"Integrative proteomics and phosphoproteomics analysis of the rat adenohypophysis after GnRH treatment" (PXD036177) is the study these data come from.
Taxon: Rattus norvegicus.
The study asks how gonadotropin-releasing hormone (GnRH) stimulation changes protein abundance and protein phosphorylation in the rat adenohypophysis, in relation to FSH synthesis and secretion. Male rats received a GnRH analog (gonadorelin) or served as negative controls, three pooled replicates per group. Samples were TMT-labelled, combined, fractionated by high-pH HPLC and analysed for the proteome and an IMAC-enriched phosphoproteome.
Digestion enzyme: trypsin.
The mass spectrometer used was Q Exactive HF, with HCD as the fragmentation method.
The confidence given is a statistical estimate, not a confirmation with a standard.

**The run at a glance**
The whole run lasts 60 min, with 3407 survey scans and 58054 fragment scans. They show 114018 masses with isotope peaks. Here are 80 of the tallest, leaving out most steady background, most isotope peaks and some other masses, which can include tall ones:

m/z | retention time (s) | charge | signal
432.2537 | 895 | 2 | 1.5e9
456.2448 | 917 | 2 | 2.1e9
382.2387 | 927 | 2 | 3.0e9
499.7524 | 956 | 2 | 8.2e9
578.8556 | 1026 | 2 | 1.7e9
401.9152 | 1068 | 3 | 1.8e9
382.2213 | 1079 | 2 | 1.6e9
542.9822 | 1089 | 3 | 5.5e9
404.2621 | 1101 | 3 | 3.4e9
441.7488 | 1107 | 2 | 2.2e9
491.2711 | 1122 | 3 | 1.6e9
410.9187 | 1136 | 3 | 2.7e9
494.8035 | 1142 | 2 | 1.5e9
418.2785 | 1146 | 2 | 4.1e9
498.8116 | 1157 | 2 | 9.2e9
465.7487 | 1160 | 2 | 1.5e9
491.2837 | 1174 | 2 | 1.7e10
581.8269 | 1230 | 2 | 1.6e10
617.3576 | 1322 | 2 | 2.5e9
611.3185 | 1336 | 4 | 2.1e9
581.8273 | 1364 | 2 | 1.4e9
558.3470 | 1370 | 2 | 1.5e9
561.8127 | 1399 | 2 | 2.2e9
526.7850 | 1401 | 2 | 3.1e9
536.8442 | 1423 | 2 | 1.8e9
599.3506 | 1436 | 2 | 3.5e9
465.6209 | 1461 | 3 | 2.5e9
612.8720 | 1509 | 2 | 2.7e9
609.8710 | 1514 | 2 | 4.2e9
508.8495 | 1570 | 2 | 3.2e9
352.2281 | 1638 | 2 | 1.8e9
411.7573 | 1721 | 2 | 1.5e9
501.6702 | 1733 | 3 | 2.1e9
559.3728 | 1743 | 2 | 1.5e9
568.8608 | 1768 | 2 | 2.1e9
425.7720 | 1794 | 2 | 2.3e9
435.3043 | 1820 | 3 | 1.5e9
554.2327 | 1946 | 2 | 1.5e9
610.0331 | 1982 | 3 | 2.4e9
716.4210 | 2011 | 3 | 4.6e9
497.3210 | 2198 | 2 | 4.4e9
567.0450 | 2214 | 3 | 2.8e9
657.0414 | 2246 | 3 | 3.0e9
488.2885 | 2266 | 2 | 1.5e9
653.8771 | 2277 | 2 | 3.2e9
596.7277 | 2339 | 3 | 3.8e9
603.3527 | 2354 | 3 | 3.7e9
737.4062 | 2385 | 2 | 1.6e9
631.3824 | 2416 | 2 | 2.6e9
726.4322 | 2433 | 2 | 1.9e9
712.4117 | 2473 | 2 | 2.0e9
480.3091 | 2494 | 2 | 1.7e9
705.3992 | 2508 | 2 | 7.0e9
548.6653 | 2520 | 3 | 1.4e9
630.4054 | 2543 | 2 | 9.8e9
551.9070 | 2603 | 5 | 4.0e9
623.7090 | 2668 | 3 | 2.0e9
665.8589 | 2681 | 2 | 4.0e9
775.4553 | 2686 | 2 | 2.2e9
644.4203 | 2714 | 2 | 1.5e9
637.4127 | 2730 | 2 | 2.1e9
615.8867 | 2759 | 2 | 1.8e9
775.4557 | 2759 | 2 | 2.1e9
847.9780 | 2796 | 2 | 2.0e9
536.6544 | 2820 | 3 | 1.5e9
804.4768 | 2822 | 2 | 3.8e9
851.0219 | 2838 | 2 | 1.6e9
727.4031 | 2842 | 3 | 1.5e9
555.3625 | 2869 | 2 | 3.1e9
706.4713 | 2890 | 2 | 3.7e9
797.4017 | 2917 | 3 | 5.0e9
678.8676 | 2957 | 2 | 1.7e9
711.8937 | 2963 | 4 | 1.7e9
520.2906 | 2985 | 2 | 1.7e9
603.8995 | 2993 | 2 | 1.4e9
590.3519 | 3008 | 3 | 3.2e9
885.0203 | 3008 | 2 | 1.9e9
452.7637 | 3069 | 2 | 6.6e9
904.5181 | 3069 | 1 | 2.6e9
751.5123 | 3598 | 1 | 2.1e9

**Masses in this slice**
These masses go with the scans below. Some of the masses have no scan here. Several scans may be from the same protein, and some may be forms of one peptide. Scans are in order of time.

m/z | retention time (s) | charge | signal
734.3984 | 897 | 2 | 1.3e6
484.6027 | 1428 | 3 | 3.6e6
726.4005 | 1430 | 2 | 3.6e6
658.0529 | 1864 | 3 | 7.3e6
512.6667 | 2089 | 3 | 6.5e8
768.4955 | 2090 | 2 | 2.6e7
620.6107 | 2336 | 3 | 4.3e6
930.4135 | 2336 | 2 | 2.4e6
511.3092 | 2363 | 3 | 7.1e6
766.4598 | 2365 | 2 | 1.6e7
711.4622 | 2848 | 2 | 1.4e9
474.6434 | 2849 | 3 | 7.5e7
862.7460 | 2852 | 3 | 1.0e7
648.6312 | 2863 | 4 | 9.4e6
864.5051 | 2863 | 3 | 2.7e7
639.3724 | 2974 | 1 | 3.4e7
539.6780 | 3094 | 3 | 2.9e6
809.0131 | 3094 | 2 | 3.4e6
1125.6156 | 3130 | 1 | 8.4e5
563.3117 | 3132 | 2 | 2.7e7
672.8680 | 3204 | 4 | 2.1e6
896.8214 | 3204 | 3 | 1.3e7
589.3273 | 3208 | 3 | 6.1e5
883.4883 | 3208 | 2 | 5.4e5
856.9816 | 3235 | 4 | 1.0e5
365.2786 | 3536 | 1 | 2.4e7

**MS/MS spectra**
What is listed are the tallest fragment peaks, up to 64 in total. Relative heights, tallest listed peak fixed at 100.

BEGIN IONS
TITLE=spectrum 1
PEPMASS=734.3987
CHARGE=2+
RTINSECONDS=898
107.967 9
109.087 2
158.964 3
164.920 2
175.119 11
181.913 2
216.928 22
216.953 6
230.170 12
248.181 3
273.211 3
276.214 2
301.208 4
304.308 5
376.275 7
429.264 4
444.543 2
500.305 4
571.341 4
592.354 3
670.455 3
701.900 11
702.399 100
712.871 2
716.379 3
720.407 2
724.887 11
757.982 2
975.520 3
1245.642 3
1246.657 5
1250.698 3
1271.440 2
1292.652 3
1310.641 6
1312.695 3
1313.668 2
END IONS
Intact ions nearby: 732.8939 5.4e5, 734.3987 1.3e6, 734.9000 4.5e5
What each peak is: {"tag ion": 230.17, "a(1)": 273.21, "b(1)": 301.21, "y(1)": 376.28, "b(3)": 429.26, "b(4)": 500.31, "b(5)": 571.34, "y(3)": 592.35, "parent-CH4SO²⁺": 702.40}
Peptide candidates: {"[TMT6plex]-AGAAASAM[Oxidation]SEK[TMT6plex]": "fairly high, 90%"}
Protein: VPS35 endosomal protein-sorting factor-like (Vps35l, Q5XI83)

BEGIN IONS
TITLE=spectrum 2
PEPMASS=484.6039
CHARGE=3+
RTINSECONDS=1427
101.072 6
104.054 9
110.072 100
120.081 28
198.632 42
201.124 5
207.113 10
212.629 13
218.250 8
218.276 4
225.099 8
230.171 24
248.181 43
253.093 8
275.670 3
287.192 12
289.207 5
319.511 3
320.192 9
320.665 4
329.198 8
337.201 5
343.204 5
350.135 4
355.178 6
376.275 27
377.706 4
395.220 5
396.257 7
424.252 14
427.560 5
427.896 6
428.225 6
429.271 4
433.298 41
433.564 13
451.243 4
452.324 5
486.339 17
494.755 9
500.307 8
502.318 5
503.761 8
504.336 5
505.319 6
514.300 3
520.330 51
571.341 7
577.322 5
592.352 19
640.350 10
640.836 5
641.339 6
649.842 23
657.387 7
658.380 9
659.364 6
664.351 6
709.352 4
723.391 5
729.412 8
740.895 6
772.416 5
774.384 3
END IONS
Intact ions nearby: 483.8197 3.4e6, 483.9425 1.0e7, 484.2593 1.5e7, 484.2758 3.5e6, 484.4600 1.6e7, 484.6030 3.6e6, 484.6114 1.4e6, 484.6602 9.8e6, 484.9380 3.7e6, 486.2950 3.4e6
Against scan 1, this peptide measures about 15.99 Da lighter. The peaks in common include scan 1's b(3), b(4), b(5), y(1) and y(3).
What each peak is: {"immonium M": 104.05, "tag ion": 230.17, "y(1)": 376.28, "b(3)": 429.27, "b(4)": 500.31, "y(8)-NH3²⁺": 503.76, "y(2)": 505.32, "b(5)": 571.34, "y(3)": 592.35, "b(6)": 658.38, "y(4)": 723.39, "b(7)": 729.41}
Peptide candidates: {"[TMT6plex]-AGAAASAMSEK[TMT6plex]": "high, 99%"}
Protein: VPS35 endosomal protein-sorting factor-like (Vps35l, Q5XI83)

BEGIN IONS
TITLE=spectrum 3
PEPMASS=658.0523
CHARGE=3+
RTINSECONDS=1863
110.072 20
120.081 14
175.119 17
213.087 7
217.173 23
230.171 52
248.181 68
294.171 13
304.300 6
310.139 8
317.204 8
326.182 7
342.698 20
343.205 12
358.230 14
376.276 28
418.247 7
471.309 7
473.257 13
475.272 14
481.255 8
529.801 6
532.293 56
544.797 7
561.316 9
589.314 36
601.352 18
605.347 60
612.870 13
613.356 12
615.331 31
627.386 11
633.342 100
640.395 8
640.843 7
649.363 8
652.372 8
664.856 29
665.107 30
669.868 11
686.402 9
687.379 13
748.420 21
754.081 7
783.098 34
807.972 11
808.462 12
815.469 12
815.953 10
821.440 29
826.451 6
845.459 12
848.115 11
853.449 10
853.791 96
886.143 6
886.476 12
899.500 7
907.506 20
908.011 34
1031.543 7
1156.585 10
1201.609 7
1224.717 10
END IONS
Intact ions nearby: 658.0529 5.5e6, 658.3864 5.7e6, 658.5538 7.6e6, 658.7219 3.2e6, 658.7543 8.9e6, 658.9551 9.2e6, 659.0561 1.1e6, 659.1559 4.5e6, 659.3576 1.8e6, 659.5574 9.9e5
What each peak is: {"immonium F": 120.08, "y(1)": 175.12, "tag ion": 230.17, "y(3)-NH3": 326.18, "y(3)": 343.21, "b(1)": 358.23, "y(6)²⁺": 471.31, "b(4)": 601.35, "y(9)²⁺": 612.87, "parent-NH3³⁺": 652.37, "y(10)²⁺": 686.40, "b(5)": 748.42, "y(13)²⁺": 807.97, "b(11)²⁺": 815.47, "b(6)": 845.46, "b(13)²⁺": 899.50, "b(8)": 1031.54, "y(9)": 1224.72}
Peptide candidates: {"[TMT6plex]-QSGVFPGEQIK[TMT6plex]PAR": "high, 99%"}
Protein: 1-acylglycerol-3-phosphate O-acyltransferase 3 (Predicted), isoform CRA_b (Agpat3, A6JK33)

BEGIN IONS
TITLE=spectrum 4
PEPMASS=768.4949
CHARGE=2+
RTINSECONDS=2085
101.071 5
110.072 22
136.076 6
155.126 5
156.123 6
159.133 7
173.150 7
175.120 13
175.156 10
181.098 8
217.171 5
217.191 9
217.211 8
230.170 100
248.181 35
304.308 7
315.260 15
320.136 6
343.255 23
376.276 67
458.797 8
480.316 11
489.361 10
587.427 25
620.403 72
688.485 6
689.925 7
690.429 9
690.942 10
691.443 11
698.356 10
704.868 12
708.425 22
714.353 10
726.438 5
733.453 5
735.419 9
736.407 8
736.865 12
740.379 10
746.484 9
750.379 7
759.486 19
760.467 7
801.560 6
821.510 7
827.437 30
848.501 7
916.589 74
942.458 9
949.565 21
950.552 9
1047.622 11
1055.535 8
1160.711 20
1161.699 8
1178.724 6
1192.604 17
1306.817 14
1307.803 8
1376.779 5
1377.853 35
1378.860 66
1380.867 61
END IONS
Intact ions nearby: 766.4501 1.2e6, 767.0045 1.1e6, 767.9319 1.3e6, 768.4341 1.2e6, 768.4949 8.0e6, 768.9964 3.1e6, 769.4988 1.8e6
What each peak is: {"tag ion": 230.17, "y(1)": 376.28, "b(4)²⁺": 458.80, "y(2)": 489.36, "b(1)": 587.43, "y(3)": 620.40, "b(2)": 688.49, "y(4)": 735.42, "parent-H2O²⁺": 759.49, "b(3)": 801.56, "y(5)": 848.50, "b(4)": 916.59, "y(6)": 949.57, "b(5)": 1047.62, "b(6)": 1160.71}
Peptide candidates: {"[TMT6plex]-K[TMT6plex]TLDMIK[TMT6plex]": "high, 99%"}
Protein: Endoplasmin (Hsp90b1, Q66HD0)
Looks chimeric with: [TMT6plex]-IHIDLPNEQAR, 2+, precursor 767.93. Ions: y(1) 175.12, b(2) 480.32, b(4) 708.43, y(6) 714.35, b(5) 821.51, y(7) 827.44, y(8) 942.46, y(10) 1192.60

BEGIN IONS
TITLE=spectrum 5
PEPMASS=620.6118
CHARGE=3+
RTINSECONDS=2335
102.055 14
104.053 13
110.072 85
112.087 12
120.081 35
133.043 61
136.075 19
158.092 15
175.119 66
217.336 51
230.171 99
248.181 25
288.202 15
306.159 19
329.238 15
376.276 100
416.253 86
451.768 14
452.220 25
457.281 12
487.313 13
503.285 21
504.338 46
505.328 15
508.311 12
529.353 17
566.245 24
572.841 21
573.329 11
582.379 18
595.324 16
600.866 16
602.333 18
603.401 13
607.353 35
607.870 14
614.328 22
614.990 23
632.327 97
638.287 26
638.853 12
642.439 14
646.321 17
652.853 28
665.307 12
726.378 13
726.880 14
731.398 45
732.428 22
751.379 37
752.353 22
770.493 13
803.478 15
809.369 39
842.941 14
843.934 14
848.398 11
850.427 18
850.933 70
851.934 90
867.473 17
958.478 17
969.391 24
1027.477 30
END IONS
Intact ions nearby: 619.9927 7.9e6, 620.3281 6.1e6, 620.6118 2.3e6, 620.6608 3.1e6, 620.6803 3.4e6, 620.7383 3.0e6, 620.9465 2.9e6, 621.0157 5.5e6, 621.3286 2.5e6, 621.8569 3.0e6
What each peak is: {"immonium E": 102.06, "immonium M": 104.05, "immonium R-NH3": 112.09, "immonium C(cam)": 133.04, "y(1)-NH3": 158.09, "y(1)": 175.12, "tag ion": 230.17, "y(2)": 306.16, "b(2)": 503.29, "y(4)": 566.25, "b(3)-H2O": 614.33, "b(3)": 632.33, "y(5)": 665.31, "b(4)": 731.40, "y(6)": 752.35, "y(7)": 809.37, "y(8)": 969.39}
Peptide candidates: {"[TMT6plex]-C[Carbamidomethyl]IEVC[Carbamidomethyl]C[Carbamidomethyl]GSVMEMR": "high, 99%"}
Protein: Sodium/potassium-transporting ATPase subunit alpha-1 (Atp1a1, P06685)

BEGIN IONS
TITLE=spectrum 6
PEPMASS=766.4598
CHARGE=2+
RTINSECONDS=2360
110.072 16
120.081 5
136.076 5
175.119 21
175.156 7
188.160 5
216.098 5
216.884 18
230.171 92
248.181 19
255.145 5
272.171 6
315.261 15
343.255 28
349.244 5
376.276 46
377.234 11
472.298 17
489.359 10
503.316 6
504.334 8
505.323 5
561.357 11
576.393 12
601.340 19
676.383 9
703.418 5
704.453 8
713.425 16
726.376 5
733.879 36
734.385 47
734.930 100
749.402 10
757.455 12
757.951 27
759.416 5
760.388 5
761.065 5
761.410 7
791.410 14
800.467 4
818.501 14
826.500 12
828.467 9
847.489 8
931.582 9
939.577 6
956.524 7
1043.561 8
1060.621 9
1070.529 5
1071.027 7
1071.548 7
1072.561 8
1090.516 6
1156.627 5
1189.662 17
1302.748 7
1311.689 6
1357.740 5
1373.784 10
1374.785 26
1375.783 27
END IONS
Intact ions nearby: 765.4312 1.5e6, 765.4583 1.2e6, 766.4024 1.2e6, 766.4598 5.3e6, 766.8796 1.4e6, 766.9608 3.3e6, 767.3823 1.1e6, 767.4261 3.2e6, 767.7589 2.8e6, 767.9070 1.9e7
What each peak is: {"tag ion": 230.17, "a(1)": 315.26, "b(1)": 343.26, "y(1)": 376.28, "b(2)": 472.30, "y(2)": 489.36, "y(3)": 576.39, "b(3)": 601.34, "y(4)": 704.45, "parent-H2O²⁺": 757.46, "parent-NH3²⁺": 757.95, "a(5)": 800.47, "y(5)": 818.50, "b(5)": 828.47, "y(6)": 931.58, "b(6)": 956.52, "b(7)": 1043.56, "y(7)": 1060.62, "y(8)": 1189.66}
Peptide candidates: {"[TMT6plex]-IEELNQSLK[TMT6plex]": "high, 99%"}
Protein: VPS35 endosomal protein-sorting factor-like (Vps35l, Q5XI83)

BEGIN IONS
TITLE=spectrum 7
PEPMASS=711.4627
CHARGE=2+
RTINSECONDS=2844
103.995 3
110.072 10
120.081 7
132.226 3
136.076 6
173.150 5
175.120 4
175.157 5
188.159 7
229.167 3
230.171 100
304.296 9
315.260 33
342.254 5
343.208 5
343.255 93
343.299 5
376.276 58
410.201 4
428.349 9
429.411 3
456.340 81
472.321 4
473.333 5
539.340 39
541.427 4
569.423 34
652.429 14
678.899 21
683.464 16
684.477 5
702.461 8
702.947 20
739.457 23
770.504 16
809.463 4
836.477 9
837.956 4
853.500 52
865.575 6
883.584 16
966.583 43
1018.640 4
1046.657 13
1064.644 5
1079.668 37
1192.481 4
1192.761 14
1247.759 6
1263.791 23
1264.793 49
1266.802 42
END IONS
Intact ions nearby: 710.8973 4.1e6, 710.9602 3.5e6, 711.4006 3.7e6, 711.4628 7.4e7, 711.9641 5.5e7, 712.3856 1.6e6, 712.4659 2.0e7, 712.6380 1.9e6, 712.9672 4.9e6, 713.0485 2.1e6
What each peak is: {"immonium Y": 136.08, "tag ion": 230.17, "a(1)": 315.26, "b(1)": 343.26, "y(1)": 376.28, "a(2)": 428.35, "b(2)": 456.34, "y(2)": 539.34, "a(3)": 541.43, "b(3)": 569.42, "y(3)": 652.43, "b(4)": 683.46, "parent-H2O²⁺": 702.46, "parent-NH3²⁺": 702.95, "y(4)": 739.46, "b(5)": 770.50, "y(5)-NH3": 836.48, "y(5)": 853.50, "b(6)-H2O": 865.58, "b(6)": 883.58, "y(6)": 966.58, "y(7)": 1079.67}
Peptide candidates: {"[TMT6plex]-LIINSLYK[TMT6plex]": "high, 99%"}
Protein: Endoplasmin (Hsp90b1, Q66HD0)

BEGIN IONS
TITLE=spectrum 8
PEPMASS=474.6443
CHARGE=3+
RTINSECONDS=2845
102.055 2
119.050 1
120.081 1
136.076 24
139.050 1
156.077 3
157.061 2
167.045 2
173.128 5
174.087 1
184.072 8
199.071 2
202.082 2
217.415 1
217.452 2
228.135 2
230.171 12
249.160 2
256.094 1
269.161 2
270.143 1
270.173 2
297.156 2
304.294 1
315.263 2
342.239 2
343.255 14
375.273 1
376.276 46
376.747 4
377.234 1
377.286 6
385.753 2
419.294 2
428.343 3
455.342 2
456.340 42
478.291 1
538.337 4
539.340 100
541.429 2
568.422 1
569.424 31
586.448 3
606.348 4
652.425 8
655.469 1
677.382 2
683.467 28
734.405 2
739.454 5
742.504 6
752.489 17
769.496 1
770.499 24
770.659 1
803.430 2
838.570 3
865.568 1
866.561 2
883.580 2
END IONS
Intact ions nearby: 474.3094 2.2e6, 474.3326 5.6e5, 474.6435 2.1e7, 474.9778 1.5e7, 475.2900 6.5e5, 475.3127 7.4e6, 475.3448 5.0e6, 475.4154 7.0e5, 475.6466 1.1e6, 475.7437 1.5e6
Same neutral mass as scan 7, at another charge and at about the same time. The peaks in common include scan 7's b(3), b(4), b(5), b(6), y(1), y(2), y(3) and y(4).
What each peak is: {"immonium Y": 136.08, "int. NS-CO": 174.09, "int. NS-H2O": 184.07, "int. NS": 202.08, "int. IN": 228.14, "tag ion": 230.17, "y(2)²⁺": 270.17, "a(1)": 315.26, "b(1)": 343.26, "y(1)": 376.28, "a(2)": 428.34, "b(2)": 456.34, "y(2)": 539.34, "a(3)": 541.43, "b(3)": 569.42, "y(3)": 652.43, "a(4)": 655.47, "b(4)": 683.47, "y(4)": 739.45, "a(5)": 742.50, "b(5)-H2O": 752.49, "b(5)": 770.50, "b(6)-H2O": 865.57, "b(6)-NH3": 866.56, "b(6)": 883.58}
Peptide candidates: {"[TMT6plex]-LIINSLYK[TMT6plex]": "high, 99%"}
Protein: Endoplasmin (Hsp90b1, Q66HD0)

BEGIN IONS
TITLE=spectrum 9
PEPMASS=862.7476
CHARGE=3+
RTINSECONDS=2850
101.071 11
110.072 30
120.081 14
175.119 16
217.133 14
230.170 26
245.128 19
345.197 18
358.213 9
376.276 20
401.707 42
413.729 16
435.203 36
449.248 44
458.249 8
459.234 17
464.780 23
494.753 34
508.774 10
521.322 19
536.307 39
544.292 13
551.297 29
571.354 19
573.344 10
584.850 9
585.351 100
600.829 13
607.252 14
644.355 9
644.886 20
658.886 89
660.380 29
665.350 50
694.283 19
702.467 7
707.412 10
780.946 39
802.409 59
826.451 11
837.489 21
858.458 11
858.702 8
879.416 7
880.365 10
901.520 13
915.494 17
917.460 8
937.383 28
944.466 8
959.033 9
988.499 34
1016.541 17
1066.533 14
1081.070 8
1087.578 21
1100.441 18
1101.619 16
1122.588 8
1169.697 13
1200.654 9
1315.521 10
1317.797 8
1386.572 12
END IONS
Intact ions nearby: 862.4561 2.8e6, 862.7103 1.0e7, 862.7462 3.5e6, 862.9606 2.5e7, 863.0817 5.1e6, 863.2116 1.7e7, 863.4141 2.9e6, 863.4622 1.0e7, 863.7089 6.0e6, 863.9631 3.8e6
What each peak is: {"immonium Q": 101.07, "y(1)": 175.12, "tag ion": 230.17, "y(3)": 435.20, "b(3)": 573.34, "y(5)": 607.25, "b(4)": 660.38, "y(6)": 694.28, "y(7)": 880.37, "b(6)": 917.46, "y(8)": 937.38, "b(7)": 988.50, "y(9)": 1100.44, "b(9)": 1200.65, "y(12)": 1386.57}
Peptide candidates: {"[TMT6plex]-LTESPC[Carbamidomethyl]ALVASQYGWSGN[Deamidated]MER": "high, 98%"}
Protein: Endoplasmin (Hsp90b1, Q66HD0)

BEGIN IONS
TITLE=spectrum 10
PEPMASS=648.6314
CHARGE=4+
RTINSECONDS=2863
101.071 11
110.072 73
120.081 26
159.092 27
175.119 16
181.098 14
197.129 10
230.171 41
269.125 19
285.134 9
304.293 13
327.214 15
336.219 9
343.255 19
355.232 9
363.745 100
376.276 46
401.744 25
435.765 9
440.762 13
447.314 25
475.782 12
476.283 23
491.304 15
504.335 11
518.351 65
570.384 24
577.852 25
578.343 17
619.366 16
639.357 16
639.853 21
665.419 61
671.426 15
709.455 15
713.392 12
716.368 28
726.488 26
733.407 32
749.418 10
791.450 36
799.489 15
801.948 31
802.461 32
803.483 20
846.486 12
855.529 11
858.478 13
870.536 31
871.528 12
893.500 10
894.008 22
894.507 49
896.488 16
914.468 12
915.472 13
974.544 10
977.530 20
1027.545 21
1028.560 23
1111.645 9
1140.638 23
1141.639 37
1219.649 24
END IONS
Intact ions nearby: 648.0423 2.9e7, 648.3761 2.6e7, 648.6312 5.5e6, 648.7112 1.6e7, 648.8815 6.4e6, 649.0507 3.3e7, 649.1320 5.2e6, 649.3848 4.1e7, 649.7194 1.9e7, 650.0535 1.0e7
What each peak is: {"immonium Q": 101.07, "tag ion": 230.17, "b(1)": 343.26, "y(1)": 376.28, "y(2)": 491.30, "b(4)": 570.38, "y(3)": 619.37, "b(5)": 671.43, "y(4)-NH3": 716.37, "y(4)": 733.41, "b(6)": 799.49, "y(5)": 846.49, "b(7)": 870.54, "y(6)": 974.54}
Peptide candidates: {"[TMT6plex]-LGGLTQAPGNPVLAVQINQDK[TMT6plex]": "high, 99%"}
Protein: Splicing factor U2AF subunit (U2af2, F2Z3T9)

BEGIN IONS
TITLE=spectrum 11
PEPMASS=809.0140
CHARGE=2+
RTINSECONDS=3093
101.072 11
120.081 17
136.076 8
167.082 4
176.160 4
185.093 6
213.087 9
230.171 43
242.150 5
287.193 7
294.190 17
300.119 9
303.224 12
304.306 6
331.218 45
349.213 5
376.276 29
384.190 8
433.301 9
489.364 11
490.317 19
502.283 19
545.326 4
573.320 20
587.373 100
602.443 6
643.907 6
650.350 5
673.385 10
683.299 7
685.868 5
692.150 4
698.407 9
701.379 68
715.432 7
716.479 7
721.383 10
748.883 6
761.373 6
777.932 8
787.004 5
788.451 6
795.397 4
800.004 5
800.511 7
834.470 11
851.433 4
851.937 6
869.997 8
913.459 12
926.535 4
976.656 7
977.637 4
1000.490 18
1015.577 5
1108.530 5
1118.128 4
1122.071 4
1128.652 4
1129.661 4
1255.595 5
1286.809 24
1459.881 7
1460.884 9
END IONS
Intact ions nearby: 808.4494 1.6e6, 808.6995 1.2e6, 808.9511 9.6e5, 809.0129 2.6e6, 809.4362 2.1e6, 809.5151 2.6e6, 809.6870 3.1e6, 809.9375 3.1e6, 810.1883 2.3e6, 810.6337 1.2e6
What each peak is: {"immonium F": 120.08, "tag ion": 230.17, "a(1)": 303.22, "b(1)": 331.22, "y(1)": 376.28, "y(2)": 489.36, "y(3)": 602.44, "y(10)²⁺": 643.91, "y(4)": 716.48, "b(6)": 788.45, "parent-H2O²⁺": 800.00, "parent-NH3²⁺": 800.51, "y(6)": 976.66, "b(8)": 1015.58, "b(9)": 1128.65, "b(9) 13C": 1129.66, "y(10)": 1286.81}
Peptide candidates: {"[TMT6plex]-TPGGVFLNLLK[TMT6plex]": "high, 99%"}
Protein: Phosphorylated adapter RNA export protein (Phax, Q63068)

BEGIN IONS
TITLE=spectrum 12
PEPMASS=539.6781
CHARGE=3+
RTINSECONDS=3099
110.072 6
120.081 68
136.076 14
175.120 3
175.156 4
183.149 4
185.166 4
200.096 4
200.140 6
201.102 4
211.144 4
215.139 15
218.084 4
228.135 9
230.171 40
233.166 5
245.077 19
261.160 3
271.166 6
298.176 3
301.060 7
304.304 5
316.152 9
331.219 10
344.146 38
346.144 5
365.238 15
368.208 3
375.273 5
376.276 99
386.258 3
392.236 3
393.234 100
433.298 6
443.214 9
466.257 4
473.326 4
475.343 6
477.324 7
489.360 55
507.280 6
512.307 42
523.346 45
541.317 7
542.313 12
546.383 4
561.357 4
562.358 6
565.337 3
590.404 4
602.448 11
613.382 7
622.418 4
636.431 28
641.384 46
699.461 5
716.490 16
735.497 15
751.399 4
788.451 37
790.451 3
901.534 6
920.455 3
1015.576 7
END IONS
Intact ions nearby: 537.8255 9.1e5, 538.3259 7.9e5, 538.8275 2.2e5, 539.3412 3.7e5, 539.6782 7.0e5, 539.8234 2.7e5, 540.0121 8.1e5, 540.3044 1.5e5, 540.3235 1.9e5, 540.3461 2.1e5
Same neutral mass as scan 11, at another charge and at about the same time. Recurring here: scan 11's b(1), b(6), b(8), y(1), y(2), y(3) and y(4).
What each peak is: {"immonium F": 120.08, "tag ion": 230.17, "b(1)": 331.22, "y(1)": 376.28, "y(2)": 489.36, "b(4)": 542.31, "y(3)": 602.45, "b(5)": 641.38, "y(4)-NH3": 699.46, "y(4)": 716.49, "b(6)": 788.45, "b(7)": 901.53, "b(8)": 1015.58}
Peptide candidates: {"[TMT6plex]-TPGGVFLNLLK[TMT6plex]": "high, 99%"}
Protein: Phosphorylated adapter RNA export protein (Phax, Q63068)

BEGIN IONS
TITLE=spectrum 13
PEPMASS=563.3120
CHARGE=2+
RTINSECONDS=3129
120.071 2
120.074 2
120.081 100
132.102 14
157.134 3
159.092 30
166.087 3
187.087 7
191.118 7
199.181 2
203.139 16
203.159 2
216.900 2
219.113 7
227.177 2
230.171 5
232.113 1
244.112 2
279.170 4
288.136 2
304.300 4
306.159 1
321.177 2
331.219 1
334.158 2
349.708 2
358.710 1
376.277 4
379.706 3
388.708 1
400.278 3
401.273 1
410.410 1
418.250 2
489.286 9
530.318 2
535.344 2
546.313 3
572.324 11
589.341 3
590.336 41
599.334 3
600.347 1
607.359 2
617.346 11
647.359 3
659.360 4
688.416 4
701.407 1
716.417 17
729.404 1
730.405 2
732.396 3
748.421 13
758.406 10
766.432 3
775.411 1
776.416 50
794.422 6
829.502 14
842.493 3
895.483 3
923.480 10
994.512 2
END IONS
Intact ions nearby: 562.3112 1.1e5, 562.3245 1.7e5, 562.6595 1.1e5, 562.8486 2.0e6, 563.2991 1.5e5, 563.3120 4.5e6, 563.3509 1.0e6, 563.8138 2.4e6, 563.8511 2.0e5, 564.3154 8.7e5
What each peak is: {"immonium F": 120.08, "y(1)": 132.10, "immonium W": 159.09, "int. FA-CO": 191.12, "y(2)": 203.14, "int. FA": 219.11, "tag ion": 230.17, "int. TW": 288.14, "int. WF-CO": 306.16, "b(1)": 331.22, "int. WF": 334.16, "b(2)": 418.25, "b(3)": 489.29, "b(4)-H2O": 572.32, "b(4)": 590.34, "a(5)": 748.42, "b(5)-H2O": 758.41, "b(5)": 776.42, "a(6)": 895.48, "b(6)": 923.48, "b(7)": 994.51}
Peptide candidates: {"[TMT6plex]-TSATWFAL": "high, 99%"}
Protein: Sodium/potassium-transporting ATPase subunit alpha-1 (Atp1a1, P06685)

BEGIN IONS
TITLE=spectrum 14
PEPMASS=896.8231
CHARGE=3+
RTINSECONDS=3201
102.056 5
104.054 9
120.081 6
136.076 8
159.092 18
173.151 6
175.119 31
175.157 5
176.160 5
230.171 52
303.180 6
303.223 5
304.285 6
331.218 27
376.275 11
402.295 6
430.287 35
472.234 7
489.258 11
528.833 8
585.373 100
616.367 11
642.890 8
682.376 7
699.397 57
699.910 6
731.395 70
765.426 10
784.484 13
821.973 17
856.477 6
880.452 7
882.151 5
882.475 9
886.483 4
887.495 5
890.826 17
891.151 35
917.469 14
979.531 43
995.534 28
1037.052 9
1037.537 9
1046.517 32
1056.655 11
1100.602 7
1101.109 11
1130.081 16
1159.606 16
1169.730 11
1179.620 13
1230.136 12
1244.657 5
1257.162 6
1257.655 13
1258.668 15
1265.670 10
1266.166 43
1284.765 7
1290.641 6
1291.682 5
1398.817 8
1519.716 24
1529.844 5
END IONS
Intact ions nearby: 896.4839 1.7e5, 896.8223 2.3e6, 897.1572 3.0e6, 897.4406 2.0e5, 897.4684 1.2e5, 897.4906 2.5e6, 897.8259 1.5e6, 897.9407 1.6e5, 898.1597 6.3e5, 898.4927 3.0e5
What each peak is: {"immonium E": 102.06, "immonium M": 104.05, "immonium W": 159.09, "y(1)": 175.12, "tag ion": 230.17, "y(2)": 303.18, "a(1)": 303.22, "b(1)": 331.22, "a(2)": 402.30, "b(2)": 430.29, "y(3)-NH3": 472.23, "y(3)": 489.26, "y(6)²⁺": 528.83, "y(7)²⁺": 585.37, "b(3)": 616.37, "y(8)²⁺": 642.89, "y(5)-NH3": 682.38, "y(5)": 699.40, "y(9)²⁺": 699.91, "b(4)": 731.40, "y(10)²⁺": 765.43, "y(11)²⁺": 821.97, "y(12)²⁺": 886.48, "parent-H2O³⁺": 890.83, "parent-NH3³⁺": 891.15, "b(5)": 917.47, "y(13)²⁺": 979.53, "b(12)²⁺": 995.53, "y(14)²⁺": 1037.05, "b(6)": 1046.52, "y(6)": 1056.66, "b(14)²⁺": 1100.60, "b(14)²⁺ 13C": 1101.11, "y(15)²⁺": 1130.08, "b(7)": 1159.61, "y(7)": 1169.73, "y(16)²⁺": 1179.62, "b(16)²⁺": 1257.66, "y(8)": 1284.77, "b(8)": 1290.64, "y(9)": 1398.82, "b(10)": 1519.72, "y(10)": 1529.84}
Peptide candidates: {"[TMT6plex]-TVWDWELMNDIK[TMT6plex]PIWQR": "high, 99%"}
Protein: Endoplasmin (Hsp90b1, Q66HD0)

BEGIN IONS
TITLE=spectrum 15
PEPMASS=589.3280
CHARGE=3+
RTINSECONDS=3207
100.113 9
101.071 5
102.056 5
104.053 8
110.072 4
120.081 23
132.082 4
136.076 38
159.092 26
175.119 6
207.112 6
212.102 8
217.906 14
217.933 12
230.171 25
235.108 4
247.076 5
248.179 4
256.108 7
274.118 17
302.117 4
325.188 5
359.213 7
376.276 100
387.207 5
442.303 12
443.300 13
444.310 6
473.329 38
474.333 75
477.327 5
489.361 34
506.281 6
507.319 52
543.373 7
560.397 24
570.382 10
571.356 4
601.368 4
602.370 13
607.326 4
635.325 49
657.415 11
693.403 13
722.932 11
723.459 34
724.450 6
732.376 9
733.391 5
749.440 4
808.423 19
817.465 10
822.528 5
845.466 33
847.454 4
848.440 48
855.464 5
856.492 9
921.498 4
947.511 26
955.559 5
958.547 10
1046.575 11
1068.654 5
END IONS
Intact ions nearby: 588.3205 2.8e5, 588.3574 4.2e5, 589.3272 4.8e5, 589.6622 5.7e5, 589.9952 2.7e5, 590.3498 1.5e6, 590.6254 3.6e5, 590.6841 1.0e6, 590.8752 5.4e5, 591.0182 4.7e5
What each peak is: {"immonium E": 102.06, "immonium M": 104.05, "immonium F": 120.08, "immonium W": 159.09, "tag ion": 230.17, "b(1)": 359.21, "y(1)": 376.28, "b(2)": 506.28, "y(2)": 507.32, "a(3)": 607.33, "b(3)": 635.33, "y(3)": 693.40, "b(4)": 732.38, "y(4)": 808.42, "a(5)": 817.47, "b(5)": 845.47, "b(6)": 958.55}
Peptide candidates: {"[TMT6plex]-EFEPLLN[Deamidated]WMK[TMT6plex]": "high, 99%"}
Protein: Endoplasmin (Hsp90b1, Q66HD0)

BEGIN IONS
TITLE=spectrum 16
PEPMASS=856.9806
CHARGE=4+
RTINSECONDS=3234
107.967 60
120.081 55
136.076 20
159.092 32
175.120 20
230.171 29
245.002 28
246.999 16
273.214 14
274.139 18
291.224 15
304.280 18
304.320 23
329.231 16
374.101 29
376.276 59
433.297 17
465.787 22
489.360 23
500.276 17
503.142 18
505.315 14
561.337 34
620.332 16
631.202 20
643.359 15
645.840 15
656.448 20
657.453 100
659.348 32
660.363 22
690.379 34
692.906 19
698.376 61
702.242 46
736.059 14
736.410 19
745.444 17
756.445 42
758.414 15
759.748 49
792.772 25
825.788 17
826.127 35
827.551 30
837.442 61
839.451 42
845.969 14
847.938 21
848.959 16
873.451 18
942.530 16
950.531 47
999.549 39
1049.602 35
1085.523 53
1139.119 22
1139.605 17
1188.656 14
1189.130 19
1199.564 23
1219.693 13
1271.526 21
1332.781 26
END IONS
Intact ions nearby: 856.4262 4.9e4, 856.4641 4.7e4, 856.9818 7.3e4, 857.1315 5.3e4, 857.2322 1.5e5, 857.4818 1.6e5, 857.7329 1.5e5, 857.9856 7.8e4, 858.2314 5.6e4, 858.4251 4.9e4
What each peak is: {"immonium F": 120.08, "y(1)": 175.12, "tag ion": 230.17, "int. TAT": 274.14, "b(4)²⁺": 465.79, "y(5)": 561.34, "y(6)": 690.38, "b(12)³⁺": 698.38, "b(13)³⁺": 736.06, "b(14)³⁺": 759.75, "b(15)³⁺": 792.77, "b(16)³⁺": 825.79, "b(16)³⁺ 13C": 826.13, "y(7)": 837.44, "y(8)": 950.53, "y(9)": 1049.60, "b(14)²⁺": 1139.12, "b(15)²⁺": 1188.66, "y(11)": 1219.69, "y(12)": 1332.78}
Peptide candidates: {"[TMT6plex]-VK[TMT6plex]EDEDDK[TMT6plex]TVMDLAVVLFETATLR": "fairly high, 90%"}
Protein: Endoplasmin (Hsp90b1, Q66HD0)

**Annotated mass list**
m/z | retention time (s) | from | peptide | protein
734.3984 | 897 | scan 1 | [TMT6plex]-AGAAASAM[Oxidation]SEK[TMT6plex] | Vps35l
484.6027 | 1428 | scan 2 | [TMT6plex]-AGAAASAMSEK[TMT6plex] | Vps35l
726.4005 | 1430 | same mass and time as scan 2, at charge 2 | [TMT6plex]-AGAAASAMSEK[TMT6plex] | Vps35l
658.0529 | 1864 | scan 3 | [TMT6plex]-QSGVFPGEQIK[TMT6plex]PAR | Agpat3
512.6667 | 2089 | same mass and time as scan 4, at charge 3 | [TMT6plex]-K[TMT6plex]TLDMIK[TMT6plex] | Hsp90b1
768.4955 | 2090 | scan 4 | [TMT6plex]-K[TMT6plex]TLDMIK[TMT6plex] | Hsp90b1
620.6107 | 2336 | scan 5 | [TMT6plex]-C[Carbamidomethyl]IEVC[Carbamidomethyl]C[Carbamidomethyl]GSVMEMR | Atp1a1
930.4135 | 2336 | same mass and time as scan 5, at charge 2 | [TMT6plex]-C[Carbamidomethyl]IEVC[Carbamidomethyl]C[Carbamidomethyl]GSVMEMR | Atp1a1
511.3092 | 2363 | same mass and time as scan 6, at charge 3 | [TMT6plex]-IEELNQSLK[TMT6plex] | Vps35l
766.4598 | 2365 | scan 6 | [TMT6plex]-IEELNQSLK[TMT6plex] | Vps35l
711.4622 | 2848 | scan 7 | [TMT6plex]-LIINSLYK[TMT6plex] | Hsp90b1
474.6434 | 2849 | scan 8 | [TMT6plex]-LIINSLYK[TMT6plex] | Hsp90b1
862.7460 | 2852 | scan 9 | [TMT6plex]-LTESPC[Carbamidomethyl]ALVASQYGWSGN[Deamidated]MER | Hsp90b1
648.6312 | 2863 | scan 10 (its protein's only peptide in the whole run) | [TMT6plex]-LGGLTQAPGNPVLAVQINQDK[TMT6plex] | U2af2 (rests on one peptide)
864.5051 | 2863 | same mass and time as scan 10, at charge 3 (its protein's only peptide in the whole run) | [TMT6plex]-LGGLTQAPGNPVLAVQINQDK[TMT6plex] | U2af2 (rests on one peptide)
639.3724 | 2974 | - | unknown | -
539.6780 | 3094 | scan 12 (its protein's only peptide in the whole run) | [TMT6plex]-TPGGVFLNLLK[TMT6plex] | Phax (rests on one peptide)
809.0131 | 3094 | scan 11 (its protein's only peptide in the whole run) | [TMT6plex]-TPGGVFLNLLK[TMT6plex] | Phax (rests on one peptide)
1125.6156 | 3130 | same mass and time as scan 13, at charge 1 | [TMT6plex]-TSATWFAL | Atp1a1
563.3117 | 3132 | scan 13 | [TMT6plex]-TSATWFAL | Atp1a1
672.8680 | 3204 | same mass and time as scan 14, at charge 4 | [TMT6plex]-TVWDWELMNDIK[TMT6plex]PIWQR | Hsp90b1
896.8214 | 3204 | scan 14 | [TMT6plex]-TVWDWELMNDIK[TMT6plex]PIWQR | Hsp90b1
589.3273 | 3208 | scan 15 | [TMT6plex]-EFEPLLN[Deamidated]WMK[TMT6plex] | Hsp90b1
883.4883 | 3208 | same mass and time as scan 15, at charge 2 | [TMT6plex]-EFEPLLN[Deamidated]WMK[TMT6plex] | Hsp90b1
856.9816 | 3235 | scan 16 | [TMT6plex]-VK[TMT6plex]EDEDDK[TMT6plex]TVMDLAVVLFETATLR | Hsp90b1
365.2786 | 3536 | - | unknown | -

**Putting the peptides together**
- Scans 1, 2 and 6: 2 peptides of VPS35 endosomal protein-sorting factor-like (Vps35l, Q5XI83). These scans cover residues 147-157 and 188-196 of its 936 residues.
- Scans 4, 7, 8, 9, 14, 15 and 16: 6 peptides of Endoplasmin (Hsp90b1, Q66HD0). These scans cover residues 88-95, 329-345, 467-473, 614-623, 640-660 and 701-724 of its 804 residues.
- Scans 5 and 13: 2 peptides of Sodium/potassium-transporting ATPase subunit alpha-1 (Atp1a1, P06685). These scans cover residues 414-421 and 459-471 of its 1023 residues.